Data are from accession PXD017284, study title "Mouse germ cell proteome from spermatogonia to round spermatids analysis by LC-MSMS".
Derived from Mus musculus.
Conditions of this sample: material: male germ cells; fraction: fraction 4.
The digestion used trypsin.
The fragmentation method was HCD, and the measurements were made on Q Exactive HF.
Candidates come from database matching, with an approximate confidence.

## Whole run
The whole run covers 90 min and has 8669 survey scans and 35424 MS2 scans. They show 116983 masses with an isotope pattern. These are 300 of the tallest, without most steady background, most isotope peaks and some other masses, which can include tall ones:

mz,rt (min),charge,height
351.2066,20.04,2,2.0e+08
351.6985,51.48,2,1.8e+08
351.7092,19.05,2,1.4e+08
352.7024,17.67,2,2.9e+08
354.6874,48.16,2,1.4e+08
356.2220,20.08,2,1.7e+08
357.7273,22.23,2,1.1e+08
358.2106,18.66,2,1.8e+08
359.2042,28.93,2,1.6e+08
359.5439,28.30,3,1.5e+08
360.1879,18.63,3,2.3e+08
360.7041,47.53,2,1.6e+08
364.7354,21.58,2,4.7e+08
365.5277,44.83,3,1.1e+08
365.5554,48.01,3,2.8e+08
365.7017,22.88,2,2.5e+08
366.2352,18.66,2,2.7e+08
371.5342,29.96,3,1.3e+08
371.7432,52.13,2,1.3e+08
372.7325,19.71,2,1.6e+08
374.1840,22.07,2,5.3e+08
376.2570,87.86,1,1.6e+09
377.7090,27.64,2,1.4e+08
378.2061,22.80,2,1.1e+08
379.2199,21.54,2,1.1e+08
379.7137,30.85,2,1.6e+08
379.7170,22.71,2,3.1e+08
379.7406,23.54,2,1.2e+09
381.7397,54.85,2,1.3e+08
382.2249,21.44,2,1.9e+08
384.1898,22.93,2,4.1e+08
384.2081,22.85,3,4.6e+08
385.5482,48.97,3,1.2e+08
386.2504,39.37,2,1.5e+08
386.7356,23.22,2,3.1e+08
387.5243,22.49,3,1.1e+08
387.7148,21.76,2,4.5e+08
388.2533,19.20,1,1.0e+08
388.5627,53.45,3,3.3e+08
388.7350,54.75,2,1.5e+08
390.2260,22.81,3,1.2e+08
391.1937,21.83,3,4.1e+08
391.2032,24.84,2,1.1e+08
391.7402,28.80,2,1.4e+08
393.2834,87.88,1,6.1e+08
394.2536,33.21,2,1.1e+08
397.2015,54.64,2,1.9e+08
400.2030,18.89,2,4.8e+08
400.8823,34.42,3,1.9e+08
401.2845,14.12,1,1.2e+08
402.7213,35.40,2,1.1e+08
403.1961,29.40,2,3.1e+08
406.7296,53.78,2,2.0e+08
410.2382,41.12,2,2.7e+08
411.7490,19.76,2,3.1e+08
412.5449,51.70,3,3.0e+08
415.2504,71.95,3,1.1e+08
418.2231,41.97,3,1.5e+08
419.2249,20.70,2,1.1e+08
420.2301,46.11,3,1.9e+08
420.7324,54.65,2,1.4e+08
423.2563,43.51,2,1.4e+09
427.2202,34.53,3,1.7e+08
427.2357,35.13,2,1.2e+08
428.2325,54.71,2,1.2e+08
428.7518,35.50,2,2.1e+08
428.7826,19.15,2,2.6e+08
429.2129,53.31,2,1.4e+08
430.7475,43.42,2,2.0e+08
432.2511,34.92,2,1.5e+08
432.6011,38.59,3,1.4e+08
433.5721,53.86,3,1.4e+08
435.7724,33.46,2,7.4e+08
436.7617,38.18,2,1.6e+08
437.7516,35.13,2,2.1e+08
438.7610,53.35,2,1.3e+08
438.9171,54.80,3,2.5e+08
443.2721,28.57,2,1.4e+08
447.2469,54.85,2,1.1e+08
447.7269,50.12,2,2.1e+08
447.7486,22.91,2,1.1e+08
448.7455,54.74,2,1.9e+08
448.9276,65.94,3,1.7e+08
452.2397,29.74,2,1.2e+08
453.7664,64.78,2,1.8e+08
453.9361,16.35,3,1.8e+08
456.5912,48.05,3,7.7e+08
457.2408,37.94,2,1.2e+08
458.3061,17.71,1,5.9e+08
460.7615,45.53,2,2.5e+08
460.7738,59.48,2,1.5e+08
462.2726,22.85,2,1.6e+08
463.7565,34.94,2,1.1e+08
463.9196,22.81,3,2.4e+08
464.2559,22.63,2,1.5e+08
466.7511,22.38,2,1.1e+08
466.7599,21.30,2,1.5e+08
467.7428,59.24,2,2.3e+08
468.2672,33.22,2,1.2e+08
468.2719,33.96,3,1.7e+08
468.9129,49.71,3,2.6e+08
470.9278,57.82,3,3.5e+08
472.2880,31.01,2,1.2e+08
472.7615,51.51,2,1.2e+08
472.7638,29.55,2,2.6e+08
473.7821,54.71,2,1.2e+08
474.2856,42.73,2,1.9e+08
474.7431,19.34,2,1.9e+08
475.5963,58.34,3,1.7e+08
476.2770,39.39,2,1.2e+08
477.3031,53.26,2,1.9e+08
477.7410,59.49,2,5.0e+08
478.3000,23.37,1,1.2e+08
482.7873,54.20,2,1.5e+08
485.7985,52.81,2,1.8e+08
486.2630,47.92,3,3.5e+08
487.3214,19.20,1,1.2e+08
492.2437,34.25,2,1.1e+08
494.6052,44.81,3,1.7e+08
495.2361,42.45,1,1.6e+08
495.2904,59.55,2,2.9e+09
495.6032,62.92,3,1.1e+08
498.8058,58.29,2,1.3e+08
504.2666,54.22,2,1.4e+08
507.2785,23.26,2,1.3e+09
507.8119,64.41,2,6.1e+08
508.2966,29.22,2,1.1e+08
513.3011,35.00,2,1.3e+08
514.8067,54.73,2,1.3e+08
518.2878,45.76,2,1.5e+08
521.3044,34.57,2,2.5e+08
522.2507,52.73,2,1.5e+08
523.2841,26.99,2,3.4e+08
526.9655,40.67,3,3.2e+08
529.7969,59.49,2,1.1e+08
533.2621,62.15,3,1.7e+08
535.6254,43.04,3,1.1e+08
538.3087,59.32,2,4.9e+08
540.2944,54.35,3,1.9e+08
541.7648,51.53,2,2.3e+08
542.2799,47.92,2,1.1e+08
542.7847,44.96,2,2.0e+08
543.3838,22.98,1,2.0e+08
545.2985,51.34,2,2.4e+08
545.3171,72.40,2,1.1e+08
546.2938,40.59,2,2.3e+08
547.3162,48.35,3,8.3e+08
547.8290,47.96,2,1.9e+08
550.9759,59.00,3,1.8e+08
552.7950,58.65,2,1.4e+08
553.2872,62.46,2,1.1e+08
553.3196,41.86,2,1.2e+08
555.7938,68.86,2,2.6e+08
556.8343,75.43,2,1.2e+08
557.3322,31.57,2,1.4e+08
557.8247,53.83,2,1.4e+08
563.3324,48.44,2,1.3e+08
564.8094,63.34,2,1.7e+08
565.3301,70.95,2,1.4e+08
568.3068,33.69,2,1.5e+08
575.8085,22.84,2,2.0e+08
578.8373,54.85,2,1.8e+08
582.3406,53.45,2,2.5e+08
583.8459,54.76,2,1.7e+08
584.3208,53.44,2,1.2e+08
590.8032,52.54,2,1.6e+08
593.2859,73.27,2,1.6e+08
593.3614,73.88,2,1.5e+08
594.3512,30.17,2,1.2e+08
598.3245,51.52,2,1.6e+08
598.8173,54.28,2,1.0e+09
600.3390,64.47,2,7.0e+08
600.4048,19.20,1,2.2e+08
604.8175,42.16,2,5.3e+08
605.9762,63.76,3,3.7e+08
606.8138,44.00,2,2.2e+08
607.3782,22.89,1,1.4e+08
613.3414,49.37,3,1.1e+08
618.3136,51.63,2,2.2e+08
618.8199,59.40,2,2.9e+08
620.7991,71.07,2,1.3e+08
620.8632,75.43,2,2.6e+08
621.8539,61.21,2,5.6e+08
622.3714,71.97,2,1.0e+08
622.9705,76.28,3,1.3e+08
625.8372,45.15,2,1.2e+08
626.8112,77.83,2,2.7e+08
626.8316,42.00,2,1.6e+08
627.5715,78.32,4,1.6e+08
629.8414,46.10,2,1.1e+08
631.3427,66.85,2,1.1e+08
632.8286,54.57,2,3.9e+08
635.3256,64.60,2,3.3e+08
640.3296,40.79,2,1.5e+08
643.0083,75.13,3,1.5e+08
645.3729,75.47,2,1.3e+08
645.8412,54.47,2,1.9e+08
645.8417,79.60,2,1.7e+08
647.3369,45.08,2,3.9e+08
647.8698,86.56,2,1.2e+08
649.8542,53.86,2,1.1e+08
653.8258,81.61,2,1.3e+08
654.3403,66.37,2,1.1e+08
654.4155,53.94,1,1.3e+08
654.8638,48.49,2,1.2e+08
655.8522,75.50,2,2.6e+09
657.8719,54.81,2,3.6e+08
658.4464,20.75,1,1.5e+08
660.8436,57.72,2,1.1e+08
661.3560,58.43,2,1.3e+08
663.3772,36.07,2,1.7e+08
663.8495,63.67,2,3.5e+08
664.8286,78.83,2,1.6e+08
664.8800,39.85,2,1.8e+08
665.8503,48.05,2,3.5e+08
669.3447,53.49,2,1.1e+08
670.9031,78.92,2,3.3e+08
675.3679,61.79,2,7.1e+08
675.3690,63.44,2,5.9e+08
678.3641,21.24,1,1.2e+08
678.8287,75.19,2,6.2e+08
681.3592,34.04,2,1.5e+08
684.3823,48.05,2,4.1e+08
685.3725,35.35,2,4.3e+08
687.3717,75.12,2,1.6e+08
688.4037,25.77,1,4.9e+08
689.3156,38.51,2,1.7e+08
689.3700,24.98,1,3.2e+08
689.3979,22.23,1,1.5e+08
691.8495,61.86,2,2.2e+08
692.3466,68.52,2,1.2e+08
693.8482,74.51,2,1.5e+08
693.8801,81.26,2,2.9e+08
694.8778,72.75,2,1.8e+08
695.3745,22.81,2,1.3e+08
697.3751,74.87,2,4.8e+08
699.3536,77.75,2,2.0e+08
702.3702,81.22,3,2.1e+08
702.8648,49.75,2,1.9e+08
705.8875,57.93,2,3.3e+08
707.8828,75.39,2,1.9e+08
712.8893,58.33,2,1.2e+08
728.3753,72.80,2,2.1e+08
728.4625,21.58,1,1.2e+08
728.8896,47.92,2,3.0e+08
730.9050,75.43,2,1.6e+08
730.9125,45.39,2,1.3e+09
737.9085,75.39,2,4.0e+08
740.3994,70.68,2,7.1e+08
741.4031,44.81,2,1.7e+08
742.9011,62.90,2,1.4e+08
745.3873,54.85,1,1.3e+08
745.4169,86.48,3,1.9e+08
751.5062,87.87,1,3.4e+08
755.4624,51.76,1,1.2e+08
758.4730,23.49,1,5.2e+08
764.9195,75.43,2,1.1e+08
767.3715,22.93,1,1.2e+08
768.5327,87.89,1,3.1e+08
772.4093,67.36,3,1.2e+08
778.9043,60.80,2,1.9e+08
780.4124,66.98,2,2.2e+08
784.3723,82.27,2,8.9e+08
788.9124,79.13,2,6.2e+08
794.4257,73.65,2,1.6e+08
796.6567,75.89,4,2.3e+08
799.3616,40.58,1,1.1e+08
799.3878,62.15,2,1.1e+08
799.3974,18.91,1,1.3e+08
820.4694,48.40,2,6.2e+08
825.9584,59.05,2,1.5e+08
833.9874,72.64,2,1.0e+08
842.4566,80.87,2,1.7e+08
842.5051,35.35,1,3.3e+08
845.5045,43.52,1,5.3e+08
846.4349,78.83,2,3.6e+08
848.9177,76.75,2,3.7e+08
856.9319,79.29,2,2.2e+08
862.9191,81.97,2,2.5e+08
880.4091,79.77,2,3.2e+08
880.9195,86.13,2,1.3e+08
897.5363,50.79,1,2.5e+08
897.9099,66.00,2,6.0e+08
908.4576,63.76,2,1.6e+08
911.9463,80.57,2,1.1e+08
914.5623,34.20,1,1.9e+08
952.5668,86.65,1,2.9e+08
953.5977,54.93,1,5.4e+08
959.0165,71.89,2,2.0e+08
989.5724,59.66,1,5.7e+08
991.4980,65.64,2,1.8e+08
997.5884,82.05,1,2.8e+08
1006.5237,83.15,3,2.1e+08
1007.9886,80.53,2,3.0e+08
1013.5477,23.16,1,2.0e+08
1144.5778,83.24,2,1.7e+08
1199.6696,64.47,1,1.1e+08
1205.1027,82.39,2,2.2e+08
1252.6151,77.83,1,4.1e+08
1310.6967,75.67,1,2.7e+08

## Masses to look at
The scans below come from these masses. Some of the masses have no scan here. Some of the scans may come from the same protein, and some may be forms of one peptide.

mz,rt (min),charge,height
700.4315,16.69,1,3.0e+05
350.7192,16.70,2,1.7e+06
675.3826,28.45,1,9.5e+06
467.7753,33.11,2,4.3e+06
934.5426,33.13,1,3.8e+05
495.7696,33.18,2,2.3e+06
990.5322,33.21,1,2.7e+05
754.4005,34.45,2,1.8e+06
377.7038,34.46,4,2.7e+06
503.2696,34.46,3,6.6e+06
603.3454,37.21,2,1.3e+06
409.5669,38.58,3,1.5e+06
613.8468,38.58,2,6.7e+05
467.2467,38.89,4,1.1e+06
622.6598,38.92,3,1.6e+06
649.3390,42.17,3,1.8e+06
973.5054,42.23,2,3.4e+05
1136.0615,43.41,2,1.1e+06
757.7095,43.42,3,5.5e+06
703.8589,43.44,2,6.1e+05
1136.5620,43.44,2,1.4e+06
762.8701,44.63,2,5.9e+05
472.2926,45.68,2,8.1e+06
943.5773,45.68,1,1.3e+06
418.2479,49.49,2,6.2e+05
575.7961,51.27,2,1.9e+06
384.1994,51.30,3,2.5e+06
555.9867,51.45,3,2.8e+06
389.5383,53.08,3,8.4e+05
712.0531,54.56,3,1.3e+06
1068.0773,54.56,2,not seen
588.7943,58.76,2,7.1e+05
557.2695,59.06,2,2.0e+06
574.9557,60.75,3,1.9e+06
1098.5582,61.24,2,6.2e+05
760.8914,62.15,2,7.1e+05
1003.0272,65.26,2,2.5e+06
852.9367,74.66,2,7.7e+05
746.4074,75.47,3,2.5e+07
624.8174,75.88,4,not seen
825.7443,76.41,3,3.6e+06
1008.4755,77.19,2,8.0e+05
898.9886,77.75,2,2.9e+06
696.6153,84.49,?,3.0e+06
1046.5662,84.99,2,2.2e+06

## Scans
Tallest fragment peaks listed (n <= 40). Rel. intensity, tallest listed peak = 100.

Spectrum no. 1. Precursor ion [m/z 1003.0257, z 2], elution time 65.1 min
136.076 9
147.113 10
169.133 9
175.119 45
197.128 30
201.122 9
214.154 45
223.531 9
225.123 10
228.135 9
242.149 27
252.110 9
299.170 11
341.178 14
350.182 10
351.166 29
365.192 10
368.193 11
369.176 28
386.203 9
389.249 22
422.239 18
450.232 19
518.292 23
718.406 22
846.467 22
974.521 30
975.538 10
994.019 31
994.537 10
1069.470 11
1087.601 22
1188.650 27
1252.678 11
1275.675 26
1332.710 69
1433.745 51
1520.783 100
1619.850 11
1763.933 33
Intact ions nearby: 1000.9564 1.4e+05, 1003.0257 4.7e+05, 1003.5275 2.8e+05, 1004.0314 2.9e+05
Proposed peptide: QLGSVSTGSTLQQSLELTR
Estimated probability: 0.99
From: Gamma-tubulin complex component 2 (Tubgcp2, Q921G8)
Ion assignments:
- 175.119: y1
- 201.122: int SL
- 214.154: a2
- 225.123: b2-NH3
- 242.149: b2
- 299.170: b3
- 368.193: b4-H2O
- 369.176: b4-NH3
- 386.203: b4
- 389.249: y3
- 518.292: y4
- 718.406: y6
- 846.467: y7
- 974.521: y8
- 994.019: precursor-H2O^2
- 1087.601: y9
- 1188.650: y10
- 1275.675: y11
- 1332.710: y12
- 1433.745: y13
- 1520.783: y14
- 1619.850: y15

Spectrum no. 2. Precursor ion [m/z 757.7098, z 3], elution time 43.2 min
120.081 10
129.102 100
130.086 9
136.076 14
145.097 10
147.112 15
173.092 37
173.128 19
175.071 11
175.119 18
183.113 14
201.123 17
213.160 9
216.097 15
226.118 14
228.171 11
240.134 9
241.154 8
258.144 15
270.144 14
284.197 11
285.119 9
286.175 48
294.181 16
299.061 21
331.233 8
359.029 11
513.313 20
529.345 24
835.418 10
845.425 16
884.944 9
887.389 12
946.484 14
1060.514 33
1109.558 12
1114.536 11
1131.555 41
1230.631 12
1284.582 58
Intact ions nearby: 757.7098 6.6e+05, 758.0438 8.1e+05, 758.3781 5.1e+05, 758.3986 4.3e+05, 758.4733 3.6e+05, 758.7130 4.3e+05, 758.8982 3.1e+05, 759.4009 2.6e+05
Proposed peptide: LSSSQVSAVKPQTAGGDSNYFK
Estimated probability: 0.90
From: Synaptonemal complex protein 1 (Sycp1, Q62209)
Ion assignments:
- 120.081: immonium F
- 129.102: y1-H2O
- 130.086: y1-NH3
- 136.076: immonium Y
- 147.112: y1
- 173.128: a2
- 183.113: b2-H2O
- 201.123: b2
- 240.134: int VSA-H2O
- 258.144: int VSA
- 270.144: b3-H2O
- 294.181: y2
- 835.418: y16^2
- 884.944: y17^2
- 887.389: y8
- 1284.582: y12

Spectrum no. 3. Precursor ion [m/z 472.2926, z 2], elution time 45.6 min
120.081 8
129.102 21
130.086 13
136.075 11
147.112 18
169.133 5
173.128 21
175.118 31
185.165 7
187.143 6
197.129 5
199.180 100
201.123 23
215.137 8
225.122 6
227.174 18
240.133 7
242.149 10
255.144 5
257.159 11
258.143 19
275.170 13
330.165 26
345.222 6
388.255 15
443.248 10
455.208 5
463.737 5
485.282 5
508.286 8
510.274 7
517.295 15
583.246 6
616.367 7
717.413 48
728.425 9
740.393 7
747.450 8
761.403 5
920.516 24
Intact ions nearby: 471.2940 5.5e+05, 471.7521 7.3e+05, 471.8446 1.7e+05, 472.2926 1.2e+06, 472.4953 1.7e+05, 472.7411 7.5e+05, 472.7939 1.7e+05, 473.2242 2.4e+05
Proposed peptide: LITVELQK
Estimated probability: 0.99
From: Synaptonemal complex protein 1 (Sycp1, Q62209)
Ion assignments:
- 129.102: y1-H2O
- 130.086: y1-NH3
- 147.112: y1
- 173.128: int TV-CO
- 187.143: int IT-CO
- 197.129: int IT-H2O
- 199.180: a2
- 201.123: int TV
- 215.137: int IT
- 227.174: b2
- 242.149: int LQ
- 257.159: y2-H2O
- 258.143: y2-NH3
- 275.170: y2
- 330.165: int TVE
- 388.255: y3
- 443.248: int ITVE
- 517.295: y4
- 616.367: y5
- 717.413: y6

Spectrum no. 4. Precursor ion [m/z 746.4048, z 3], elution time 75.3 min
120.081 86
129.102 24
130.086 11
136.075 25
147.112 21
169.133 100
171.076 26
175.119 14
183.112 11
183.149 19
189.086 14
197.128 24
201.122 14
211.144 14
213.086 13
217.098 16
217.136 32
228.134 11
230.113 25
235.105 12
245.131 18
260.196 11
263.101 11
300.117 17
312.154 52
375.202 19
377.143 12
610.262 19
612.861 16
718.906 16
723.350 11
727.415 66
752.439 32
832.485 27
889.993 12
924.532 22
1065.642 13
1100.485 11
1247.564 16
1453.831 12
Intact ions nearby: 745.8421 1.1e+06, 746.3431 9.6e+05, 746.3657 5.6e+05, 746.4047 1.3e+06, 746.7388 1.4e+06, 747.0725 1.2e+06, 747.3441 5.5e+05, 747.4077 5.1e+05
Proposed peptide: STEAPLIIRPDSGNPLDTVLK selected as M+1
Estimated probability: 0.30
Lower-ranked matches: STEAPLIIRPDSGN[Deamidated]PLDTVLK (prob. 0.10)
From: Nicotinamide phosphoribosyltransferase (Nampt, Q99KQ4), if the peptide is right
Ion assignments, taking the likeliest candidate:
- 129.102: y1-H2O
- 130.086: y1-NH3
- 147.112: y1
- 171.076: b2-H2O
- 189.086: b2
- 260.196: y2
- 300.117: b3-H2O
- 924.532: y17^2

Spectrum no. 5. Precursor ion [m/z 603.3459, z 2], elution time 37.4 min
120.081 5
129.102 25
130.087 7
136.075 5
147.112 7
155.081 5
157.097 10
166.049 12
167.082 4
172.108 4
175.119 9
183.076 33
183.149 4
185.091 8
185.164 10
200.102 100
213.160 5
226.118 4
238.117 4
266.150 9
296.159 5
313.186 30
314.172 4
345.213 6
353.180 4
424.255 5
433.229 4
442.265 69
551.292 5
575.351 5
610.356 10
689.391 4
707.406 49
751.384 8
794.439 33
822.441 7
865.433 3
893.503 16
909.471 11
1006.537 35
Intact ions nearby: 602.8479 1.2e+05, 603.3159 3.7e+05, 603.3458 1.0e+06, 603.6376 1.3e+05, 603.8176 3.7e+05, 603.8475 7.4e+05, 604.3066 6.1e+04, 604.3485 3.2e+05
Proposed peptide: AQLVSPPAPPTK
Estimated probability: 0.99
From: WAS/WASL-interacting protein family member 3 (Wipf3, P0C7L0)
Ion assignments:
- 129.102: y1-H2O
- 130.087: y1-NH3
- 147.112: y1
- 157.097: int SP-CO
- 167.082: int SP-H2O
- 172.108: a2
- 183.076: b2-NH3
- 185.091: int SP
- 185.164: int LV-CO
- 200.102: b2
- 213.160: int LV
- 266.150: int PPA
- 296.159: b3-NH3
- 313.186: b3
- 345.213: y3
- 353.180: int SPPA
- 424.255: y4-H2O
- 442.265: y4
- 610.356: y6
- 689.391: y7-H2O
- 707.406: y7
- 794.439: y8
- 893.503: y9

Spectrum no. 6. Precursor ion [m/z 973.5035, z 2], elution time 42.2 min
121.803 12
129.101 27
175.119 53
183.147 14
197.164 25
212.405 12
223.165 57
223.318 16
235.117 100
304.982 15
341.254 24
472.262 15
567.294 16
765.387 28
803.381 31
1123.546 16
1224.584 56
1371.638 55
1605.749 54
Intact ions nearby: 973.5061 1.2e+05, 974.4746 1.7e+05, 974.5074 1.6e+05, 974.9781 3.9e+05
Proposed peptide: KVIPHFTATADAFKEDR
Estimated probability: 0.90
From: Protein disulfide-isomerase A5 (Pdia5, Q921X9)
Ion assignments:
- 175.119: y1
- 235.117: int PH
- 341.254: b3
- 765.387: y6
- 803.381: y14^2
- 1123.546: y10
- 1224.584: y11
- 1371.638: y12
- 1605.749: y14

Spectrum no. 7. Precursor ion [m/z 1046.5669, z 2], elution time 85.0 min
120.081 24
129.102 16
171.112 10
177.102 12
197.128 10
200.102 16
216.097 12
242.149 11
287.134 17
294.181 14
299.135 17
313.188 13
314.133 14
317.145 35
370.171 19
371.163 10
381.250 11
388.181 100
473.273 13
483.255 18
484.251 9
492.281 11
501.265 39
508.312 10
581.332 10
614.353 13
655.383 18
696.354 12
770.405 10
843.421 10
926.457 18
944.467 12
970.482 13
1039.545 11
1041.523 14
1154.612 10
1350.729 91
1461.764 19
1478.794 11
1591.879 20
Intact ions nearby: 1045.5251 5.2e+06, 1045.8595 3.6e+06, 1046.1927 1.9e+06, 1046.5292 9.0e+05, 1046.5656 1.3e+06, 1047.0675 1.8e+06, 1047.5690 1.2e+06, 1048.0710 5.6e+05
Proposed peptide: TSQAILQPVLAAEDFTIFK
Estimated probability: 0.99
From: Cilia- and flagella-associated protein 36 (Cfap36, Q8C6E0)
Ion assignments:
- 120.081: immonium F
- 129.102: y1-H2O
- 197.128: int PV
- 200.102: int QA
- 216.097: int SQ
- 242.149: int LQ
- 287.134: int SQA
- 294.181: y2
- 299.135: b3-H2O
- 313.188: int QAI
- 317.145: b3
- 370.171: b4-H2O
- 381.250: int PVLA
- 388.181: b4
- 473.273: a5
- 483.255: b5-H2O
- 501.265: b5
- 508.312: y4
- 581.332: int PVLAAE
- 614.353: b6
- 655.383: y5
- 770.405: y6
- 970.482: y8
- 1041.523: y9
- 1154.612: y10
- 1350.729: y12
- 1461.764: y13-NH3
- 1478.794: y13
- 1591.879: y14

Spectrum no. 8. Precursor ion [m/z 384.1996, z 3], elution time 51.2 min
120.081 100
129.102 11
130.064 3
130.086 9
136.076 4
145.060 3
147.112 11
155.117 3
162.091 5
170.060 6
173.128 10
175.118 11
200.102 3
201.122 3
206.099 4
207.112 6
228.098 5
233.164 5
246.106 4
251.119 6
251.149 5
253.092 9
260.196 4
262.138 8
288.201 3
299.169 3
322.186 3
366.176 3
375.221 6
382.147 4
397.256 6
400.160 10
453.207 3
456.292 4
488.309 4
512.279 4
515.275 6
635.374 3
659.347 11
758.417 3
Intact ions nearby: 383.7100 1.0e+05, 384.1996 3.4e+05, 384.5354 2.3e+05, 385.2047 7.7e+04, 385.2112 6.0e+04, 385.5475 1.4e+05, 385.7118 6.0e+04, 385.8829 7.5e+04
Proposed peptide: FSGTVFDHLK
Estimated probability: 0.99
From: DNA topoisomerase 2-binding protein 1 (Topbp1, Q6ZQF0)
Ion assignments:
- 120.081: immonium F
- 129.102: y1-H2O
- 130.086: y1-NH3
- 145.060: int SG
- 147.112: y1
- 173.128: int TV-CO
- 201.122: int TV
- 207.112: a2
- 228.098: int SGT-H2O
- 246.106: int SGT
- 251.149: int HL
- 253.092: int DH
- 260.196: y2
- 366.176: int DHL
- 397.256: y3
- 400.160: int FDH
- 512.279: y4
- 659.347: y5
- 758.417: y6

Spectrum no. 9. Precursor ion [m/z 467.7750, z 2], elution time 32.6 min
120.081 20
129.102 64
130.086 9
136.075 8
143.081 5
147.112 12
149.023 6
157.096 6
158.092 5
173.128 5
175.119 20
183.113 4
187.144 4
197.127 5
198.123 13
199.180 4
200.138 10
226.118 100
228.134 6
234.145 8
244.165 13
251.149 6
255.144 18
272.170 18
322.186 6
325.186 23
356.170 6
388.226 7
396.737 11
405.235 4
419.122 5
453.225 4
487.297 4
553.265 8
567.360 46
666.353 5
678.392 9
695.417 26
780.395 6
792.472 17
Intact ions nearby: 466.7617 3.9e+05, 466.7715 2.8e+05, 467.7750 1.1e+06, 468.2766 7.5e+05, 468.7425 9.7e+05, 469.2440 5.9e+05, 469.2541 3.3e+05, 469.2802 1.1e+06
Proposed peptide: AAPQVPVPR
Estimated probability: 0.99
From: Gamma-tubulin complex component 2 (Tubgcp2, Q921G8)
Ion assignments:
- 143.081: b2
- 158.092: y1-NH3
- 175.119: y1
- 255.144: y2-NH3
- 272.170: y2
- 325.186: int PQV
- 388.226: y7-NH3^2
- 396.737: y7^2
- 567.360: y5
- 678.392: y6-NH3
- 695.417: y6
- 792.472: y7

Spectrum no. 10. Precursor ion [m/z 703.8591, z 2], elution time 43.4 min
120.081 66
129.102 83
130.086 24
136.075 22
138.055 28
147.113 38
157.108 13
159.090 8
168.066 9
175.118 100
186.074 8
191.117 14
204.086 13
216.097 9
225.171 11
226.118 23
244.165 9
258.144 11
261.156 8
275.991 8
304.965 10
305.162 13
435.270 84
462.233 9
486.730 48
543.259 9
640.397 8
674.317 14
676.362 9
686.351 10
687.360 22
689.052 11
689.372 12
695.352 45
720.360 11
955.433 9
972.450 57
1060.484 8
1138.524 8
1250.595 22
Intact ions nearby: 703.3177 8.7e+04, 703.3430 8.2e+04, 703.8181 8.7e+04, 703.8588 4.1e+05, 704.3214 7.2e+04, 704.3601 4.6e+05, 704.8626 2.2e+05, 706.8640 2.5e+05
Proposed peptide: RIFSSEHDIFR
Estimated probability: 0.90
From: Long-chain specific acyl-CoA dehydrogenase, mitochondrial (Acadl, P51174)
Ion assignments:
- 120.081: immonium F
- 157.108: y1-H2O
- 175.118: y1
- 261.156: int IF
- 305.162: y2-NH3
- 435.270: y3
- 486.730: b8^2
- 687.360: y5
- 695.352: precursor-NH3^2
- 720.360: b6
- 955.433: b8-NH3
- 972.450: b8
- 1250.595: y10

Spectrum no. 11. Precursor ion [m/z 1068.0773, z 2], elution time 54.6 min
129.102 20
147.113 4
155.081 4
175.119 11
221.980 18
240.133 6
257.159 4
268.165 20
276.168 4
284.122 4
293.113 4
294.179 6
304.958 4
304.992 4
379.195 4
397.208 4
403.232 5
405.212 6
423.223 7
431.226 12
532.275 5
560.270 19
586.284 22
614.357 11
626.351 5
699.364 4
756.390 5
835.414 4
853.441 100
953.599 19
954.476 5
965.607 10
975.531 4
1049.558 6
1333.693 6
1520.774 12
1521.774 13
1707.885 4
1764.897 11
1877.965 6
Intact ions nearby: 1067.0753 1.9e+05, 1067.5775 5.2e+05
Proposed peptide: KQLGSVSTGSTLQ[Deamidated]QSLELTR selected as M+1
Estimated probability: 0.40
Lower-ranked matches: KQLGSVSTGSTLQQ[Deamidated]SLELTR selected as M+1 (prob. 0.35)
From: Gamma-tubulin complex component 2 (Tubgcp2, Q921G8), if the peptide is right
Ion assignments, taking the likeliest candidate:
- 175.119: y1
- 240.133: b2-NH3
- 257.159: b2
- 276.168: y2
- 614.357: y5-NH3
- 1333.693: y12
- 1521.774: y14
- 1707.885: y16
- 1764.897: y17
- 1877.965: y18

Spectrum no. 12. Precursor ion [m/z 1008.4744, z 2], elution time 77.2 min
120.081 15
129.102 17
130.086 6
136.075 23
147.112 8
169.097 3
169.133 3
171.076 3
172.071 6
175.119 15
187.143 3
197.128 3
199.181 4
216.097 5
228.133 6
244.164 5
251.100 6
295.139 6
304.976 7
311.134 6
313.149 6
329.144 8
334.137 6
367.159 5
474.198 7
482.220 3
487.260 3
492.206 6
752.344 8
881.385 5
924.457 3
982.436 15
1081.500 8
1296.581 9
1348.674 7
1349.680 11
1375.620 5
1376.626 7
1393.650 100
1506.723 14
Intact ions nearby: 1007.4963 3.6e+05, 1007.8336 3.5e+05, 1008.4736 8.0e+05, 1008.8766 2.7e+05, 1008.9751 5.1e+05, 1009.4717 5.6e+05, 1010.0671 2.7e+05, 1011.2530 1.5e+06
Proposed peptide: ASTSYLPSQVTEMFNQGR
Estimated probability: 0.90
From: WD repeat domain phosphoinositide-interacting protein 2 (Wipi2, Q80W47)
Ion assignments:
- 120.081: immonium F
- 136.075: immonium Y
- 175.119: y1
- 216.097: int SQ
- 228.133: int QV
- 251.100: int SY
- 295.139: int PSQ-H2O
- 313.149: int PSQ
- 329.144: b4-H2O
- 492.206: b5-H2O
- 752.344: y6
- 881.385: y7
- 982.436: y8
- 1081.500: y9
- 1296.581: y11
- 1375.620: y12-H2O
- 1376.626: y12-NH3
- 1393.650: y12
- 1506.723: y13

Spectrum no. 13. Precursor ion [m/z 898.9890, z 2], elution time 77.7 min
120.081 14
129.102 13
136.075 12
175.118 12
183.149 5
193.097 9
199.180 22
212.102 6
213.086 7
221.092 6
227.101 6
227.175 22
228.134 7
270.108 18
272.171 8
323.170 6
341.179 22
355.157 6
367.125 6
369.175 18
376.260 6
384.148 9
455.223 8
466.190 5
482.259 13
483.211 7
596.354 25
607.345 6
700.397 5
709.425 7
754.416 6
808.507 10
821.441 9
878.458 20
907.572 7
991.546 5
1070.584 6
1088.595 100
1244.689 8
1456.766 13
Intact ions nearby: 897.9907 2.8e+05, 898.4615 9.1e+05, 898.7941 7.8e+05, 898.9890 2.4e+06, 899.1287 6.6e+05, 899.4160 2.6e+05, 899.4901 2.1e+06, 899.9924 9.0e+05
Proposed peptide: ILNPDGVPLGPLEFSTK
Estimated probability: 0.99
From: Serine/threonine-protein kinase VRK2 (Vrk2, Q8BN21)
Ion assignments:
- 120.081: immonium F
- 129.102: y1-H2O
- 199.180: a2
- 212.102: int NP
- 213.086: int PD
- 227.175: b2
- 228.134: int LN
- 270.108: int PDG
- 369.175: int PDGV
- 384.148: int NPDG
- 482.259: y4
- 607.345: int PLGPLE
- 821.441: y7
- 878.458: y8
- 991.546: y9
- 1070.584: y10-H2O
- 1088.595: y10
- 1244.689: y12
- 1456.766: y14

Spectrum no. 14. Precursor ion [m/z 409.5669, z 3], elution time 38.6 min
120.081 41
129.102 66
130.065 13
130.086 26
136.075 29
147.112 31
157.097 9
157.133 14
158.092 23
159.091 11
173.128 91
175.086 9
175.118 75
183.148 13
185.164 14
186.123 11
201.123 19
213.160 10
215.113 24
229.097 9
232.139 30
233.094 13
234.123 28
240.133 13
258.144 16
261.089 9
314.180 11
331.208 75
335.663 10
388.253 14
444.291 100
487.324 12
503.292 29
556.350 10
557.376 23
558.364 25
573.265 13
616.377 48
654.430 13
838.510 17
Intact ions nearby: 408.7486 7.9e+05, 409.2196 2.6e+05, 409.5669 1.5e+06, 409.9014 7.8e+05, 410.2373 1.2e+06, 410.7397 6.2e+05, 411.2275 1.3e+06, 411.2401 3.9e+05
Proposed peptide: MEKPSPLLVGR
Estimated probability: 0.99
From: Ras GTPase-activating protein-binding protein 2 (G3bp2, P97379) (or a close relative)
Ion assignments:
- 129.102: int VG-CO
- 157.097: int VG
- 158.092: y1-NH3
- 175.118: y1
- 185.164: int LV-CO
- 213.160: int LV
- 215.113: y2-NH3
- 232.139: y2
- 233.094: a2
- 240.133: int EK-H2O
- 258.144: int EK
- 261.089: b2
- 314.180: y3-NH3
- 331.208: y3
- 335.663: b6^2
- 444.291: y4
- 557.376: y5
- 573.265: b5
- 654.430: y6
- 838.510: y8

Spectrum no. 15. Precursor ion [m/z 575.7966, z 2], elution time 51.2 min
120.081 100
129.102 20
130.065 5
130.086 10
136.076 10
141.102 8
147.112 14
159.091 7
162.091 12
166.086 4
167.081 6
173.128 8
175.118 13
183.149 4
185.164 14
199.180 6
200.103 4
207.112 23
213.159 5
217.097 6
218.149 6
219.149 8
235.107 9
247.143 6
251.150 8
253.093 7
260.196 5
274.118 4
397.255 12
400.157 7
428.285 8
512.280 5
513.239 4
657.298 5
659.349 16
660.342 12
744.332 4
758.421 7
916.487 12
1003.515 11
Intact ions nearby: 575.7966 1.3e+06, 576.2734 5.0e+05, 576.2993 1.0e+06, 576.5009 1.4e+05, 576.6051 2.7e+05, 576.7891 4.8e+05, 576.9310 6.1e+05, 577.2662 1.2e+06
The same neutral mass as scan 8, at another charge and at about the same time. Recurring here: scan 8's y1, y2, y3, y4, y5 and y6.
Proposed peptide: FSGTVFDHLK
Estimated probability: 0.99
From: DNA topoisomerase 2-binding protein 1 (Topbp1, Q6ZQF0)
Ion assignments:
- 120.081: immonium F
- 129.102: y1-H2O
- 130.086: y1-NH3
- 147.112: y1
- 207.112: a2
- 217.097: b2-H2O
- 219.149: int VF-CO
- 235.107: b2
- 247.143: int VF
- 251.150: int HL
- 253.093: int DH
- 260.196: y2
- 274.118: b3-H2O
- 397.255: y3
- 512.280: y4
- 659.349: y5
- 758.421: y6
- 916.487: y8
- 1003.515: y9

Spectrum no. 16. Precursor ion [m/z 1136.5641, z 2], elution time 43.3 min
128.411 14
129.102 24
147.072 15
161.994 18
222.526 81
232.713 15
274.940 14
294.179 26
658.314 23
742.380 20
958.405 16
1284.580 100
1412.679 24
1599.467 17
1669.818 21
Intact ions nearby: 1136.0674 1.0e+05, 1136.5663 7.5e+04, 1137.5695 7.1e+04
Proposed peptide: LSSSQVSAVKPQTAGGDSNYFK selected as M+1
Estimated probability: 0.60
From: Synaptonemal complex protein 1 (Sycp1, Q62209), if the peptide is right
Ion assignments:
- 129.102: y1-H2O
- 294.179: y2
- 658.314: y5
- 742.380: b8-H2O
- 1284.580: y12
- 1412.679: y13
- 1669.818: y16

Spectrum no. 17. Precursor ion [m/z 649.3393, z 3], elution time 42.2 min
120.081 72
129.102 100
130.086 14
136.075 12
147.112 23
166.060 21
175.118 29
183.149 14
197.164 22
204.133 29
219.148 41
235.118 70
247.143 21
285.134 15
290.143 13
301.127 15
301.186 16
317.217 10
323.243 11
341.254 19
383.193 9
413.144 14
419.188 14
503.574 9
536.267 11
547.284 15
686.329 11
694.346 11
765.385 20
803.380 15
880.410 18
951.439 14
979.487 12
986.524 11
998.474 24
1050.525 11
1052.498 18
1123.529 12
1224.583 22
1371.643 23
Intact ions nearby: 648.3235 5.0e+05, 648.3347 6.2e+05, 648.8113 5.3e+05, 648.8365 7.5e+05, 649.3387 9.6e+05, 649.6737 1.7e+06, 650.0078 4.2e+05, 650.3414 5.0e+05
Same neutral mass as scan 6, in a different charge state and at about the same time. The peaks in common include that scan's b3, y1, y6, y10, y11, y12 and y14^2.
Proposed peptide: KVIPHFTATADAFKEDR
Estimated probability: 0.99
From: Protein disulfide-isomerase A5 (Pdia5, Q921X9)
Ion assignments:
- 120.081: immonium F
- 175.118: y1
- 235.118: int PH
- 285.134: int HF
- 290.143: y2
- 323.243: b3-H2O
- 341.254: b3
- 383.193: y6^2
- 419.188: y3
- 547.284: y4
- 686.329: y12^2
- 694.346: y5
- 765.385: y6
- 803.380: y14^2
- 880.410: y7
- 951.439: y8
- 1052.498: y9
- 1123.529: y10
- 1224.583: y11
- 1371.643: y12

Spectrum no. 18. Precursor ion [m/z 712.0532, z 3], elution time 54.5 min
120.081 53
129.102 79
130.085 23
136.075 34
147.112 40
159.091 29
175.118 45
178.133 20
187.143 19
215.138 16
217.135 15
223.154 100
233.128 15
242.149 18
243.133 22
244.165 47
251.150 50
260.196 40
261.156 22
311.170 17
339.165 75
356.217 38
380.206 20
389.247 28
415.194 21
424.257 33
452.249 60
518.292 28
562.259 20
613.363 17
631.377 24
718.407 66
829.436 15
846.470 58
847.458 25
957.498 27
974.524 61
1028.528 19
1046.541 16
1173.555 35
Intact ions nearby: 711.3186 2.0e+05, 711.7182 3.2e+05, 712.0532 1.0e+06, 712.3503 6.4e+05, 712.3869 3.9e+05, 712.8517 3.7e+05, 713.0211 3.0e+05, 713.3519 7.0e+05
Proposed peptide: KQLGSVSTGSTLQQSLELTR selected as M+1
Estimated probability: 0.90
From: Gamma-tubulin complex component 2 (Tubgcp2, Q921G8)
Ion assignments:
- 120.081: b2-H2O^2
- 175.118: y1
- 356.217: int LEL
- 389.247: y3
- 518.292: y4
- 613.363: b6
- 631.377: y5
- 718.407: y6
- 829.436: y7-NH3
- 846.470: y7
- 957.498: y8-NH3
- 974.524: y8
- 1028.528: b11-H2O
- 1046.541: b11

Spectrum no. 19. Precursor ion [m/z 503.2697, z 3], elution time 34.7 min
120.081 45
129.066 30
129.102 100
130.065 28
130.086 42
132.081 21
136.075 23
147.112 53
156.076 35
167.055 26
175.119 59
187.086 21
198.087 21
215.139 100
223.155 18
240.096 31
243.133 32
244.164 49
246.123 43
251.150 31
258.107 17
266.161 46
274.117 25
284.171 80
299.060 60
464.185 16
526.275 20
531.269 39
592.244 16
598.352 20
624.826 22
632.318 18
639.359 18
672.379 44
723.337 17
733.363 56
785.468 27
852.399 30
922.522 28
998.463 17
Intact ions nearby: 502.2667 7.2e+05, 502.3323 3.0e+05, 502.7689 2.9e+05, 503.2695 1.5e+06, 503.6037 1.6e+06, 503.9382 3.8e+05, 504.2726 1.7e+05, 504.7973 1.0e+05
Proposed peptide: IEQSQHLFQIHK
Estimated probability: 0.99
From: Arfaptin-1 (Arfip1, G5E8V9)
Ion assignments:
- 120.081: immonium F
- 129.102: y1-H2O
- 130.086: y1-NH3
- 147.112: y1
- 215.139: a2
- 243.133: b2
- 266.161: y2-H2O
- 284.171: y2
- 526.275: int QHLF
- 624.826: y10-NH3^2
- 672.379: y5
- 723.337: b6
- 785.468: y6
- 922.522: y7

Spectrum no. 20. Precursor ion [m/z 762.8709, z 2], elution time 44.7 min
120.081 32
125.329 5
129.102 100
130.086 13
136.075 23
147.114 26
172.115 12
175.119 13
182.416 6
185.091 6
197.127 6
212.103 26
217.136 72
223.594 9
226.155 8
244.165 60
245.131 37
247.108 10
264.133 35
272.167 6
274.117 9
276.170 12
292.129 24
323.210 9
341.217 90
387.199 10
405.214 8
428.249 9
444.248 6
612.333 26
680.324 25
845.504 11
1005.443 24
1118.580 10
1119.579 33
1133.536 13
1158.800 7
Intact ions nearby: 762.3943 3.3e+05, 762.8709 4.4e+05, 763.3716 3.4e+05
Proposed peptide: MLFKDDYPSSPPK
Estimated probability: 0.99
From: SUMO-conjugating enzyme UBC9 (Ube2i, P63280)
Ion assignments:
- 120.081: immonium F
- 129.102: y1-H2O
- 130.086: y1-NH3
- 136.075: immonium Y
- 147.114: y1
- 185.091: int PS
- 217.136: a2
- 226.155: y2-H2O
- 244.165: y2
- 245.131: b2
- 276.170: int FK
- 323.210: y3-H2O
- 341.217: y3
- 428.249: y4
- 612.333: y6
- 1005.443: y9
- 1133.536: y10

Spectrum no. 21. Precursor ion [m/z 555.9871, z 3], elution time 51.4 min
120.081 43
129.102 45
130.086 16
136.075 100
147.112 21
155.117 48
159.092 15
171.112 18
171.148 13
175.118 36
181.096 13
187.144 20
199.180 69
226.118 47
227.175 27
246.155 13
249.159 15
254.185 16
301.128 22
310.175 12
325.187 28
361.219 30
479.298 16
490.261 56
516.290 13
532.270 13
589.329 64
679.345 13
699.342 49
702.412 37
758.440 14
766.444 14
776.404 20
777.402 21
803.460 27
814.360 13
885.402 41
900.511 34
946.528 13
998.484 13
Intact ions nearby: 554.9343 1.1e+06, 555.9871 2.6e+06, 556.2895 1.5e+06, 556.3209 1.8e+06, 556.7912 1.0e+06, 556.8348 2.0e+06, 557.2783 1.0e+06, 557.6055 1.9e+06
Proposed peptide: unidentified

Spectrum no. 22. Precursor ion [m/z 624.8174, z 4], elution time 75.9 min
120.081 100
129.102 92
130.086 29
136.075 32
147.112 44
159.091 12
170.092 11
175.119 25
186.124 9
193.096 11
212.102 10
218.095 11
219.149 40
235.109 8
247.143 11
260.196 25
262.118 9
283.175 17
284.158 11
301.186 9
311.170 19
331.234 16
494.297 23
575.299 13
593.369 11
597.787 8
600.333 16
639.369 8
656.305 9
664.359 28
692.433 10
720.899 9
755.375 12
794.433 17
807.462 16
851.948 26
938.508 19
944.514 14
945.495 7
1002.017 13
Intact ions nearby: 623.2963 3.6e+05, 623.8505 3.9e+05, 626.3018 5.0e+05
Proposed peptide: VFNMDGKDFIQGPVREELMLR selected as M+2
Estimated probability: 0.85
From: tRNA (guanine(37)-N(1))-methyltransferase (Trmt5, Q9D0C4)
Ion assignments:
- 120.081: immonium F
- 175.119: y1
- 219.149: a2
- 247.143: b2
- 600.333: y10^2
- 664.359: y11^2
- 720.899: y12^2
- 794.433: y13^2
- 851.948: y14^2
- 944.514: y16^2
- 1002.017: y17^2

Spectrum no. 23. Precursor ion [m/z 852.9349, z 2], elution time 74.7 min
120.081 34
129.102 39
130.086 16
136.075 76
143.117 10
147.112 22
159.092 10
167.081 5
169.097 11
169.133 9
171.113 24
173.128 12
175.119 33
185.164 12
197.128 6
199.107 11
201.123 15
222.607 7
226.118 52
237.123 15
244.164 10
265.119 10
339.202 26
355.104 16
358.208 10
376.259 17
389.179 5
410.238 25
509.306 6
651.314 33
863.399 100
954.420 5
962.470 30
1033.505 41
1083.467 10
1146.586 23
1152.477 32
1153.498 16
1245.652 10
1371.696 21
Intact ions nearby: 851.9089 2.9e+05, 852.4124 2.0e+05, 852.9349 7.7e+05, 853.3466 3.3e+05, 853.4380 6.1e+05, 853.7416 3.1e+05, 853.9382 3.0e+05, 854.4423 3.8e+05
Proposed peptide: GLYPQLAVPDAFNSGR
Estimated probability: 0.99
From: Probable ATP-dependent RNA helicase DHX34 (Dhx34, Q9DBV3)
Ion assignments:
- 120.081: immonium F
- 136.075: immonium Y
- 143.117: a2
- 169.133: int VP-CO
- 171.113: b2
- 175.119: y1
- 197.128: int VP
- 226.118: int PQ
- 339.202: int PQL
- 389.179: int YPQ
- 410.238: int PQLA
- 509.306: int PQLAV
- 651.314: y6
- 863.399: y8
- 962.470: y9
- 1033.505: y10
- 1146.586: y11
- 1371.696: y13

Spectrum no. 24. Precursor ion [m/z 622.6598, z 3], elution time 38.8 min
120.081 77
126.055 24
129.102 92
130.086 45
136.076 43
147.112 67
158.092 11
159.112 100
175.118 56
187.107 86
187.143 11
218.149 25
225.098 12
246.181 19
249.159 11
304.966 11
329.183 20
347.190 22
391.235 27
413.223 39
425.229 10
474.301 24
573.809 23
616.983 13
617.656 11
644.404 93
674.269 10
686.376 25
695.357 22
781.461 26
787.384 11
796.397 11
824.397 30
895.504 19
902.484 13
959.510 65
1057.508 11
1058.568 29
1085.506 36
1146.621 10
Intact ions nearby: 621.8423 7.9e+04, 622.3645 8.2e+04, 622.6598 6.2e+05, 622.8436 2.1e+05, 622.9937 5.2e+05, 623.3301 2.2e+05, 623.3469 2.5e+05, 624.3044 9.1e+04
Proposed peptide: RQQPGQEFNHGLVLSR
Estimated probability: 0.99
From: Neuralized-like protein 4 (Neurl4, Q5NCX5)
Ion assignments:
- 120.081: immonium F
- 158.092: y1-NH3
- 175.118: y1
- 391.235: y7^2
- 413.223: b3
- 474.301: y4
- 616.983: precursor-NH3^3
- 644.404: y6
- 695.357: b6
- 781.461: y7
- 796.397: a7
- 824.397: b7
- 895.504: y8
- 1057.508: a9
- 1085.506: b9

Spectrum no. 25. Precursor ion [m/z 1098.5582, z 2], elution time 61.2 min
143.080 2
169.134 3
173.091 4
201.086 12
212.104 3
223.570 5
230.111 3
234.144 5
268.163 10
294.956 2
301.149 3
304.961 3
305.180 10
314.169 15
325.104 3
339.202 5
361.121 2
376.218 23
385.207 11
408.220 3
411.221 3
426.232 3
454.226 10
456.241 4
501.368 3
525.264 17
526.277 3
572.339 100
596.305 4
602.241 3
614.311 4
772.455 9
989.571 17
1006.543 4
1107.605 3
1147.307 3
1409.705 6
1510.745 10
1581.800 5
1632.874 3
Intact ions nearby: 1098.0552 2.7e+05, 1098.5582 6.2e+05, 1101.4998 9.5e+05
Proposed peptide: AELAASAATSNTTSFSIPVAASK selected as M+1
Estimated probability: 0.99
From: Gamma-tubulin complex component 2 (Tubgcp2, Q921G8)
Ion assignments:
- 143.080: int AA
- 173.091: a2
- 201.086: b2
- 212.104: int AAS-H2O
- 230.111: int AAS
- 234.144: y2
- 268.163: int PVA
- 301.149: int AASA
- 305.180: y3
- 314.169: b3
- 339.202: int PVAA
- 376.218: y4
- 385.207: b4
- 426.232: int PVAAS
- 456.241: b5
- 525.264: b6-H2O
- 572.339: y6
- 596.305: b7-H2O
- 614.311: b7
- 772.455: y8
- 1006.543: y10
- 1107.605: y11
- 1409.705: y14
- 1510.745: y15
- 1581.800: y16

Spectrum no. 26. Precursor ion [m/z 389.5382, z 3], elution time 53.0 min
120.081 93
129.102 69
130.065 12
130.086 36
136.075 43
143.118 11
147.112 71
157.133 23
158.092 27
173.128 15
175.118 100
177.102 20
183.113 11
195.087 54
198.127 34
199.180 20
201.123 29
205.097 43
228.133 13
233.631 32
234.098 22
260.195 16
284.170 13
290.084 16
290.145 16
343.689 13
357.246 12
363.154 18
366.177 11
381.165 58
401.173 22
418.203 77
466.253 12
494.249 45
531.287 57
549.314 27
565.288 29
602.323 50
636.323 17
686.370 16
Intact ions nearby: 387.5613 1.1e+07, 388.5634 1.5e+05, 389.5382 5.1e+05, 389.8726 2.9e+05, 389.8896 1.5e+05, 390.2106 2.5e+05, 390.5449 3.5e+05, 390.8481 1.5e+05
Proposed peptide: HGWLAALQDR
Estimated probability: 0.99
From: Nurim (Nrm, Q8VC65)
Ion assignments:
- 158.092: y1-NH3
- 175.118: y1
- 195.087: b2
- 290.145: y2
- 363.154: b3-H2O
- 381.165: b3
- 401.173: y3-NH3
- 418.203: y3
- 466.253: a4
- 494.249: b4
- 531.287: y4
- 565.288: b5
- 602.323: y5
- 636.323: b6

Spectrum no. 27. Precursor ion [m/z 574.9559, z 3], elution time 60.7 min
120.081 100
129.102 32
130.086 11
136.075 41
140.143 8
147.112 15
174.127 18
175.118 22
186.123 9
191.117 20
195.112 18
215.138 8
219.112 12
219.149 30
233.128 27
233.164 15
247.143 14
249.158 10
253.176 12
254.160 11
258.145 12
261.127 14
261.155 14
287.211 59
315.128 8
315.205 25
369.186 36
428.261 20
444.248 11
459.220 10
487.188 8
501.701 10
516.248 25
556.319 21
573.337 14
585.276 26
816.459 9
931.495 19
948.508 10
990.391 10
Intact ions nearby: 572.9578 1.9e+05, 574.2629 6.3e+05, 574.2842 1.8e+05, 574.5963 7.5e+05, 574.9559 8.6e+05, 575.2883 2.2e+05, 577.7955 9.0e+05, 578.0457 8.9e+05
Proposed peptide: VFNMDGKDFIQGPVR
Estimated probability: 0.99
From: tRNA (guanine(37)-N(1))-methyltransferase (Trmt5, Q9D0C4)
Ion assignments:
- 120.081: immonium F
- 175.118: y1
- 186.123: y3^2
- 219.149: a2
- 247.143: b2
- 428.261: y4
- 556.319: y5
- 931.495: y8

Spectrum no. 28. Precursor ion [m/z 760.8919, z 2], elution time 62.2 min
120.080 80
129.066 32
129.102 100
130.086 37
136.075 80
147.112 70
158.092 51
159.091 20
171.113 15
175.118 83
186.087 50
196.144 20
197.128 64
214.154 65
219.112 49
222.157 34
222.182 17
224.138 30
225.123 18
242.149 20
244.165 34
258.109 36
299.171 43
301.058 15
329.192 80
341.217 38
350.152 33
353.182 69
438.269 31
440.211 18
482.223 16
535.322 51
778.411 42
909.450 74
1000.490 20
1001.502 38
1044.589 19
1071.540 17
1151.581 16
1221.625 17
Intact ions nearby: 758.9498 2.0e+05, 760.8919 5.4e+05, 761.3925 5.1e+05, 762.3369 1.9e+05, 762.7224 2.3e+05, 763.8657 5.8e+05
Proposed peptide: QLQEIMSATC[Carbamidomethyl]IVK
Estimated probability: 0.90
From: DNA topoisomerase 2-binding protein 1 (Topbp1, Q6ZQF0)
Ion assignments:
- 129.102: y1-H2O
- 130.086: y1-NH3
- 147.112: y1
- 214.154: a2
- 224.138: b2-H2O
- 225.123: b2-NH3
- 242.149: b2
- 353.182: b3-NH3
- 482.223: b4-NH3
- 778.411: y7
- 909.450: y8
- 1151.581: y10

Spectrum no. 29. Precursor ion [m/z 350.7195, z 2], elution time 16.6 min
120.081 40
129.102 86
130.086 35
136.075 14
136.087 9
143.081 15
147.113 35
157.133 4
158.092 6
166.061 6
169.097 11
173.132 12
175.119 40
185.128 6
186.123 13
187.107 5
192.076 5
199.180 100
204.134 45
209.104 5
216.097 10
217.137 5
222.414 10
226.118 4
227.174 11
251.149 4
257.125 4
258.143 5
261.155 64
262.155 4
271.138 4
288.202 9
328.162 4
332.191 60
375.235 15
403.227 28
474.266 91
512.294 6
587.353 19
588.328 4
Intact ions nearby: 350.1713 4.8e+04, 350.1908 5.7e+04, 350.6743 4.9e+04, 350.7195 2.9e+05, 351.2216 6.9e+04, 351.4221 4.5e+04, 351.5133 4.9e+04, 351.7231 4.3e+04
Proposed peptide: LIAAAGGK
Estimated probability: 0.99
From: BRCA1-associated RING domain protein 1 (Bard1, O70445)
Ion assignments:
- 129.102: y1-H2O
- 130.086: y1-NH3
- 143.081: int AA
- 147.113: y1
- 157.133: int IA-CO
- 185.128: int IA
- 186.123: y2-H2O
- 187.107: y2-NH3
- 199.180: a2
- 204.134: y2
- 227.174: b2
- 257.125: int AAGG
- 261.155: y3
- 271.138: int AAAG
- 332.191: y4
- 403.227: y5
- 474.266: y6
- 587.353: y7

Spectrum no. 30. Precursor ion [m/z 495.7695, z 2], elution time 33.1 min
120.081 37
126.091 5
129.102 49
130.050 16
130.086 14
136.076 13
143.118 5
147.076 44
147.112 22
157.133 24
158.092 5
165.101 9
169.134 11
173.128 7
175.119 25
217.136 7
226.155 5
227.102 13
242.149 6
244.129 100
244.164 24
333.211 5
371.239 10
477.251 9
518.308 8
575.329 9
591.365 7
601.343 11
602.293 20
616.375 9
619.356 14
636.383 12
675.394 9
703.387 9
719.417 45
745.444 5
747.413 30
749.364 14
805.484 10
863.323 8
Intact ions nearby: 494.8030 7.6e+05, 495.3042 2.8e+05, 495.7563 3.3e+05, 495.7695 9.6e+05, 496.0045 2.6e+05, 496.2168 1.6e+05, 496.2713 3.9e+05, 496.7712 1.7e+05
Proposed peptide: RITFTQPQ
Estimated probability: 0.99
From: Structural maintenance of chromosomes protein 5 (Smc5, Q8CG46)
Ion assignments:
- 120.081: immonium F
- 130.050: y1-NH3
- 147.076: y1
- 227.102: y2-NH3
- 244.129: y2
- 371.239: b3
- 518.308: b4
- 601.343: b5-H2O
- 602.293: y5-H2O
- 619.356: b5
- 719.417: a6
- 747.413: b6

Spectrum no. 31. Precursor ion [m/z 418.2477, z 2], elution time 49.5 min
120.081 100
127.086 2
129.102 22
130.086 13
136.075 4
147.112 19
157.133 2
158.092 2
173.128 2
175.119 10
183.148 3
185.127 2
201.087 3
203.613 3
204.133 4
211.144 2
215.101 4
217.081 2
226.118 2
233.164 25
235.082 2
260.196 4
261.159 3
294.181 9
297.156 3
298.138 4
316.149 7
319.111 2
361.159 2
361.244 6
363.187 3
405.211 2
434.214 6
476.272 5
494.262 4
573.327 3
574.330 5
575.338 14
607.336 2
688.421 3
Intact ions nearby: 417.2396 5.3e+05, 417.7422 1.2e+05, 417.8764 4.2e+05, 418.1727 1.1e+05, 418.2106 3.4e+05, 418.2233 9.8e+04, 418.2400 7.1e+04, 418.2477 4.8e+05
Proposed peptide: FIVLESK
Estimated probability: 0.95
From: Trafficking protein particle complex subunit 9 (Trappc9, Q3U0M1) (or a close relative)
Ion assignments:
- 120.081: immonium F
- 129.102: y1-H2O
- 130.086: y1-NH3
- 147.112: y1
- 217.081: int ES
- 233.164: a2
- 261.159: b2
- 363.187: y3
- 476.272: y4
- 575.338: y5
- 688.421: y6

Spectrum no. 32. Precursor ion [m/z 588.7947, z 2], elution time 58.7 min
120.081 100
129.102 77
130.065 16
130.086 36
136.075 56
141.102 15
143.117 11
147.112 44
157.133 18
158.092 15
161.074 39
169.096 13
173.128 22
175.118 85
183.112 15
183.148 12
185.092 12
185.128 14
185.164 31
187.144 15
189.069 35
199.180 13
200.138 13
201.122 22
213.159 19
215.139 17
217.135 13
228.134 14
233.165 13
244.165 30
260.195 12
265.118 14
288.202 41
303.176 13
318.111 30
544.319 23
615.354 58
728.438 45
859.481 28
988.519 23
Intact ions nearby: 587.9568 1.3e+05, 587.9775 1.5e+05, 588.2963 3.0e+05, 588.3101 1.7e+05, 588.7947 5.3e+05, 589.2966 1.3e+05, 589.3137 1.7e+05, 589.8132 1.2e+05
Proposed peptide: GMEMLAQLQR
Estimated probability: 0.99
From: Cullin-7 (Cul7, Q8VE73)
Ion assignments:
- 158.092: y1-NH3
- 161.074: a2
- 175.118: y1
- 189.069: b2
- 303.176: y2
- 318.111: b3
- 544.319: y4
- 615.354: y5
- 728.438: y6
- 859.481: y7
- 988.519: y8

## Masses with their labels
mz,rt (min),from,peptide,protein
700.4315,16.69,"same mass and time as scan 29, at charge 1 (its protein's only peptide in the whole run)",LIAAAGGK,Bard1 (rests on one peptide)
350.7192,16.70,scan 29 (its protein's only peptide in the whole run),LIAAAGGK,Bard1 (rests on one peptide)
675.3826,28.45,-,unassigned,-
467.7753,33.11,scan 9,AAPQVPVPR,Tubgcp2
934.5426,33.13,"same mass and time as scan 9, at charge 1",AAPQVPVPR,Tubgcp2
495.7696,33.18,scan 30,RITFTQPQ,Smc5
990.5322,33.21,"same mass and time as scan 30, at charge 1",RITFTQPQ,Smc5
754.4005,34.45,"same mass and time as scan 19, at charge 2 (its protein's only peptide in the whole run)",IEQSQHLFQIHK,Arfip1 (rests on one peptide)
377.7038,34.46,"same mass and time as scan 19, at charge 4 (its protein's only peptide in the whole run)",IEQSQHLFQIHK,Arfip1 (rests on one peptide)
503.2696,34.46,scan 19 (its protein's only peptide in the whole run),IEQSQHLFQIHK,Arfip1 (rests on one peptide)
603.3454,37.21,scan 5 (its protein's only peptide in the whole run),AQLVSPPAPPTK,Wipf3 (rests on one peptide)
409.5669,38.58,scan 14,MEKPSPLLVGR,G3bp2 (or a close relative)
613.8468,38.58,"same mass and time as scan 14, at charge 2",MEKPSPLLVGR,G3bp2 (or a close relative)
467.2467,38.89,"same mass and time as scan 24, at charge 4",RQQPGQEFNHGLVLSR,Neurl4
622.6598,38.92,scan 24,RQQPGQEFNHGLVLSR,Neurl4
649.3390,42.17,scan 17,KVIPHFTATADAFKEDR,Pdia5
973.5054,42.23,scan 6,KVIPHFTATADAFKEDR,Pdia5
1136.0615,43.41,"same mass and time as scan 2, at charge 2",LSSSQVSAVKPQTAGGDSNYFK,Sycp1
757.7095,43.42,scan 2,LSSSQVSAVKPQTAGGDSNYFK,Sycp1
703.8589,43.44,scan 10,RIFSSEHDIFR,Acadl
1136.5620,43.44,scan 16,LSSSQVSAVKPQTAGGDSNYFK selected as M+1 (uncertain),"Sycp1, if the peptide is right"
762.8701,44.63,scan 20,MLFKDDYPSSPPK,Ube2i
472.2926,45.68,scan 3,LITVELQK,Sycp1
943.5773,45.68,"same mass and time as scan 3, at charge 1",LITVELQK,Sycp1
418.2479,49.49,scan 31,FIVLESK,Trappc9 (or a close relative)
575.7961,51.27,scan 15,FSGTVFDHLK,Topbp1
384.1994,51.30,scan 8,FSGTVFDHLK,Topbp1
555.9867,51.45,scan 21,unassigned,-
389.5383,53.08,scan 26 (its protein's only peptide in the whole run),HGWLAALQDR,Nrm (rests on one peptide)
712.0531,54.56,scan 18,KQLGSVSTGSTLQQSLELTR selected as M+1,Tubgcp2
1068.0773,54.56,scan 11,KQLGSVSTGSTLQ[Deamidated]QSLELTR selected as M+1 (only a guess),"Tubgcp2, if the peptide is right"
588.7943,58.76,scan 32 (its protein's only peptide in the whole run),GMEMLAQLQR,Cul7 (rests on one peptide)
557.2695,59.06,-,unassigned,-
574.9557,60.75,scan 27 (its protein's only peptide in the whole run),VFNMDGKDFIQGPVR,Trmt5 (rests on one peptide)
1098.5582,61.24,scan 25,AELAASAATSNTTSFSIPVAASK selected as M+1,Tubgcp2
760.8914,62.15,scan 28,QLQEIMSATC[Carbamidomethyl]IVK,Topbp1
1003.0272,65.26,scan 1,QLGSVSTGSTLQQSLELTR,Tubgcp2
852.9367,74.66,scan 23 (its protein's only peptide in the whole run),GLYPQLAVPDAFNSGR,Dhx34 (rests on one peptide)
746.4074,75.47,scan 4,STEAPLIIRPDSGNPLDTVLK selected as M+1 (only a guess),"Nampt, if the peptide is right"
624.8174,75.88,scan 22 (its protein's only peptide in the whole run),VFNMDGKDFIQGPVREELMLR selected as M+2,Trmt5 (rests on one peptide)
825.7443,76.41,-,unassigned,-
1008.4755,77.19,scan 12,ASTSYLPSQVTEMFNQGR,Wipi2
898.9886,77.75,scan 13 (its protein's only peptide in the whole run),ILNPDGVPLGPLEFSTK,Vrk2 (rests on one peptide)
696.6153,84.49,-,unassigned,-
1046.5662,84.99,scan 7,TSQAILQPVLAAEDFTIFK,Cfap36

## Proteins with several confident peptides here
- Scans 1, 9, 18 and 25: 4 peptides of Gamma-tubulin complex component 2 (Tubgcp2, Q921G8). These scans cover residues 106-128, 139-158 and 883-891 of its 905 residues. Scan 11 may belong here too.
- Scans 2 and 3: 2 peptides of Synaptonemal complex protein 1 (Sycp1, Q62209). These scans cover residues 15-36 and 404-411 of its 993 residues. Scan 16 may belong here too.
- Scans 8, 15 and 28: 2 peptides of DNA topoisomerase 2-binding protein 1 (Topbp1, Q6ZQF0). These scans cover residues 63-72 and 1076-1088 of its 1515 residues.
- Scans 22 and 27: 2 peptides of tRNA (guanine(37)-N(1))-methyltransferase (Trmt5, Q9D0C4). These scans cover residues 344-364 of its 501 residues.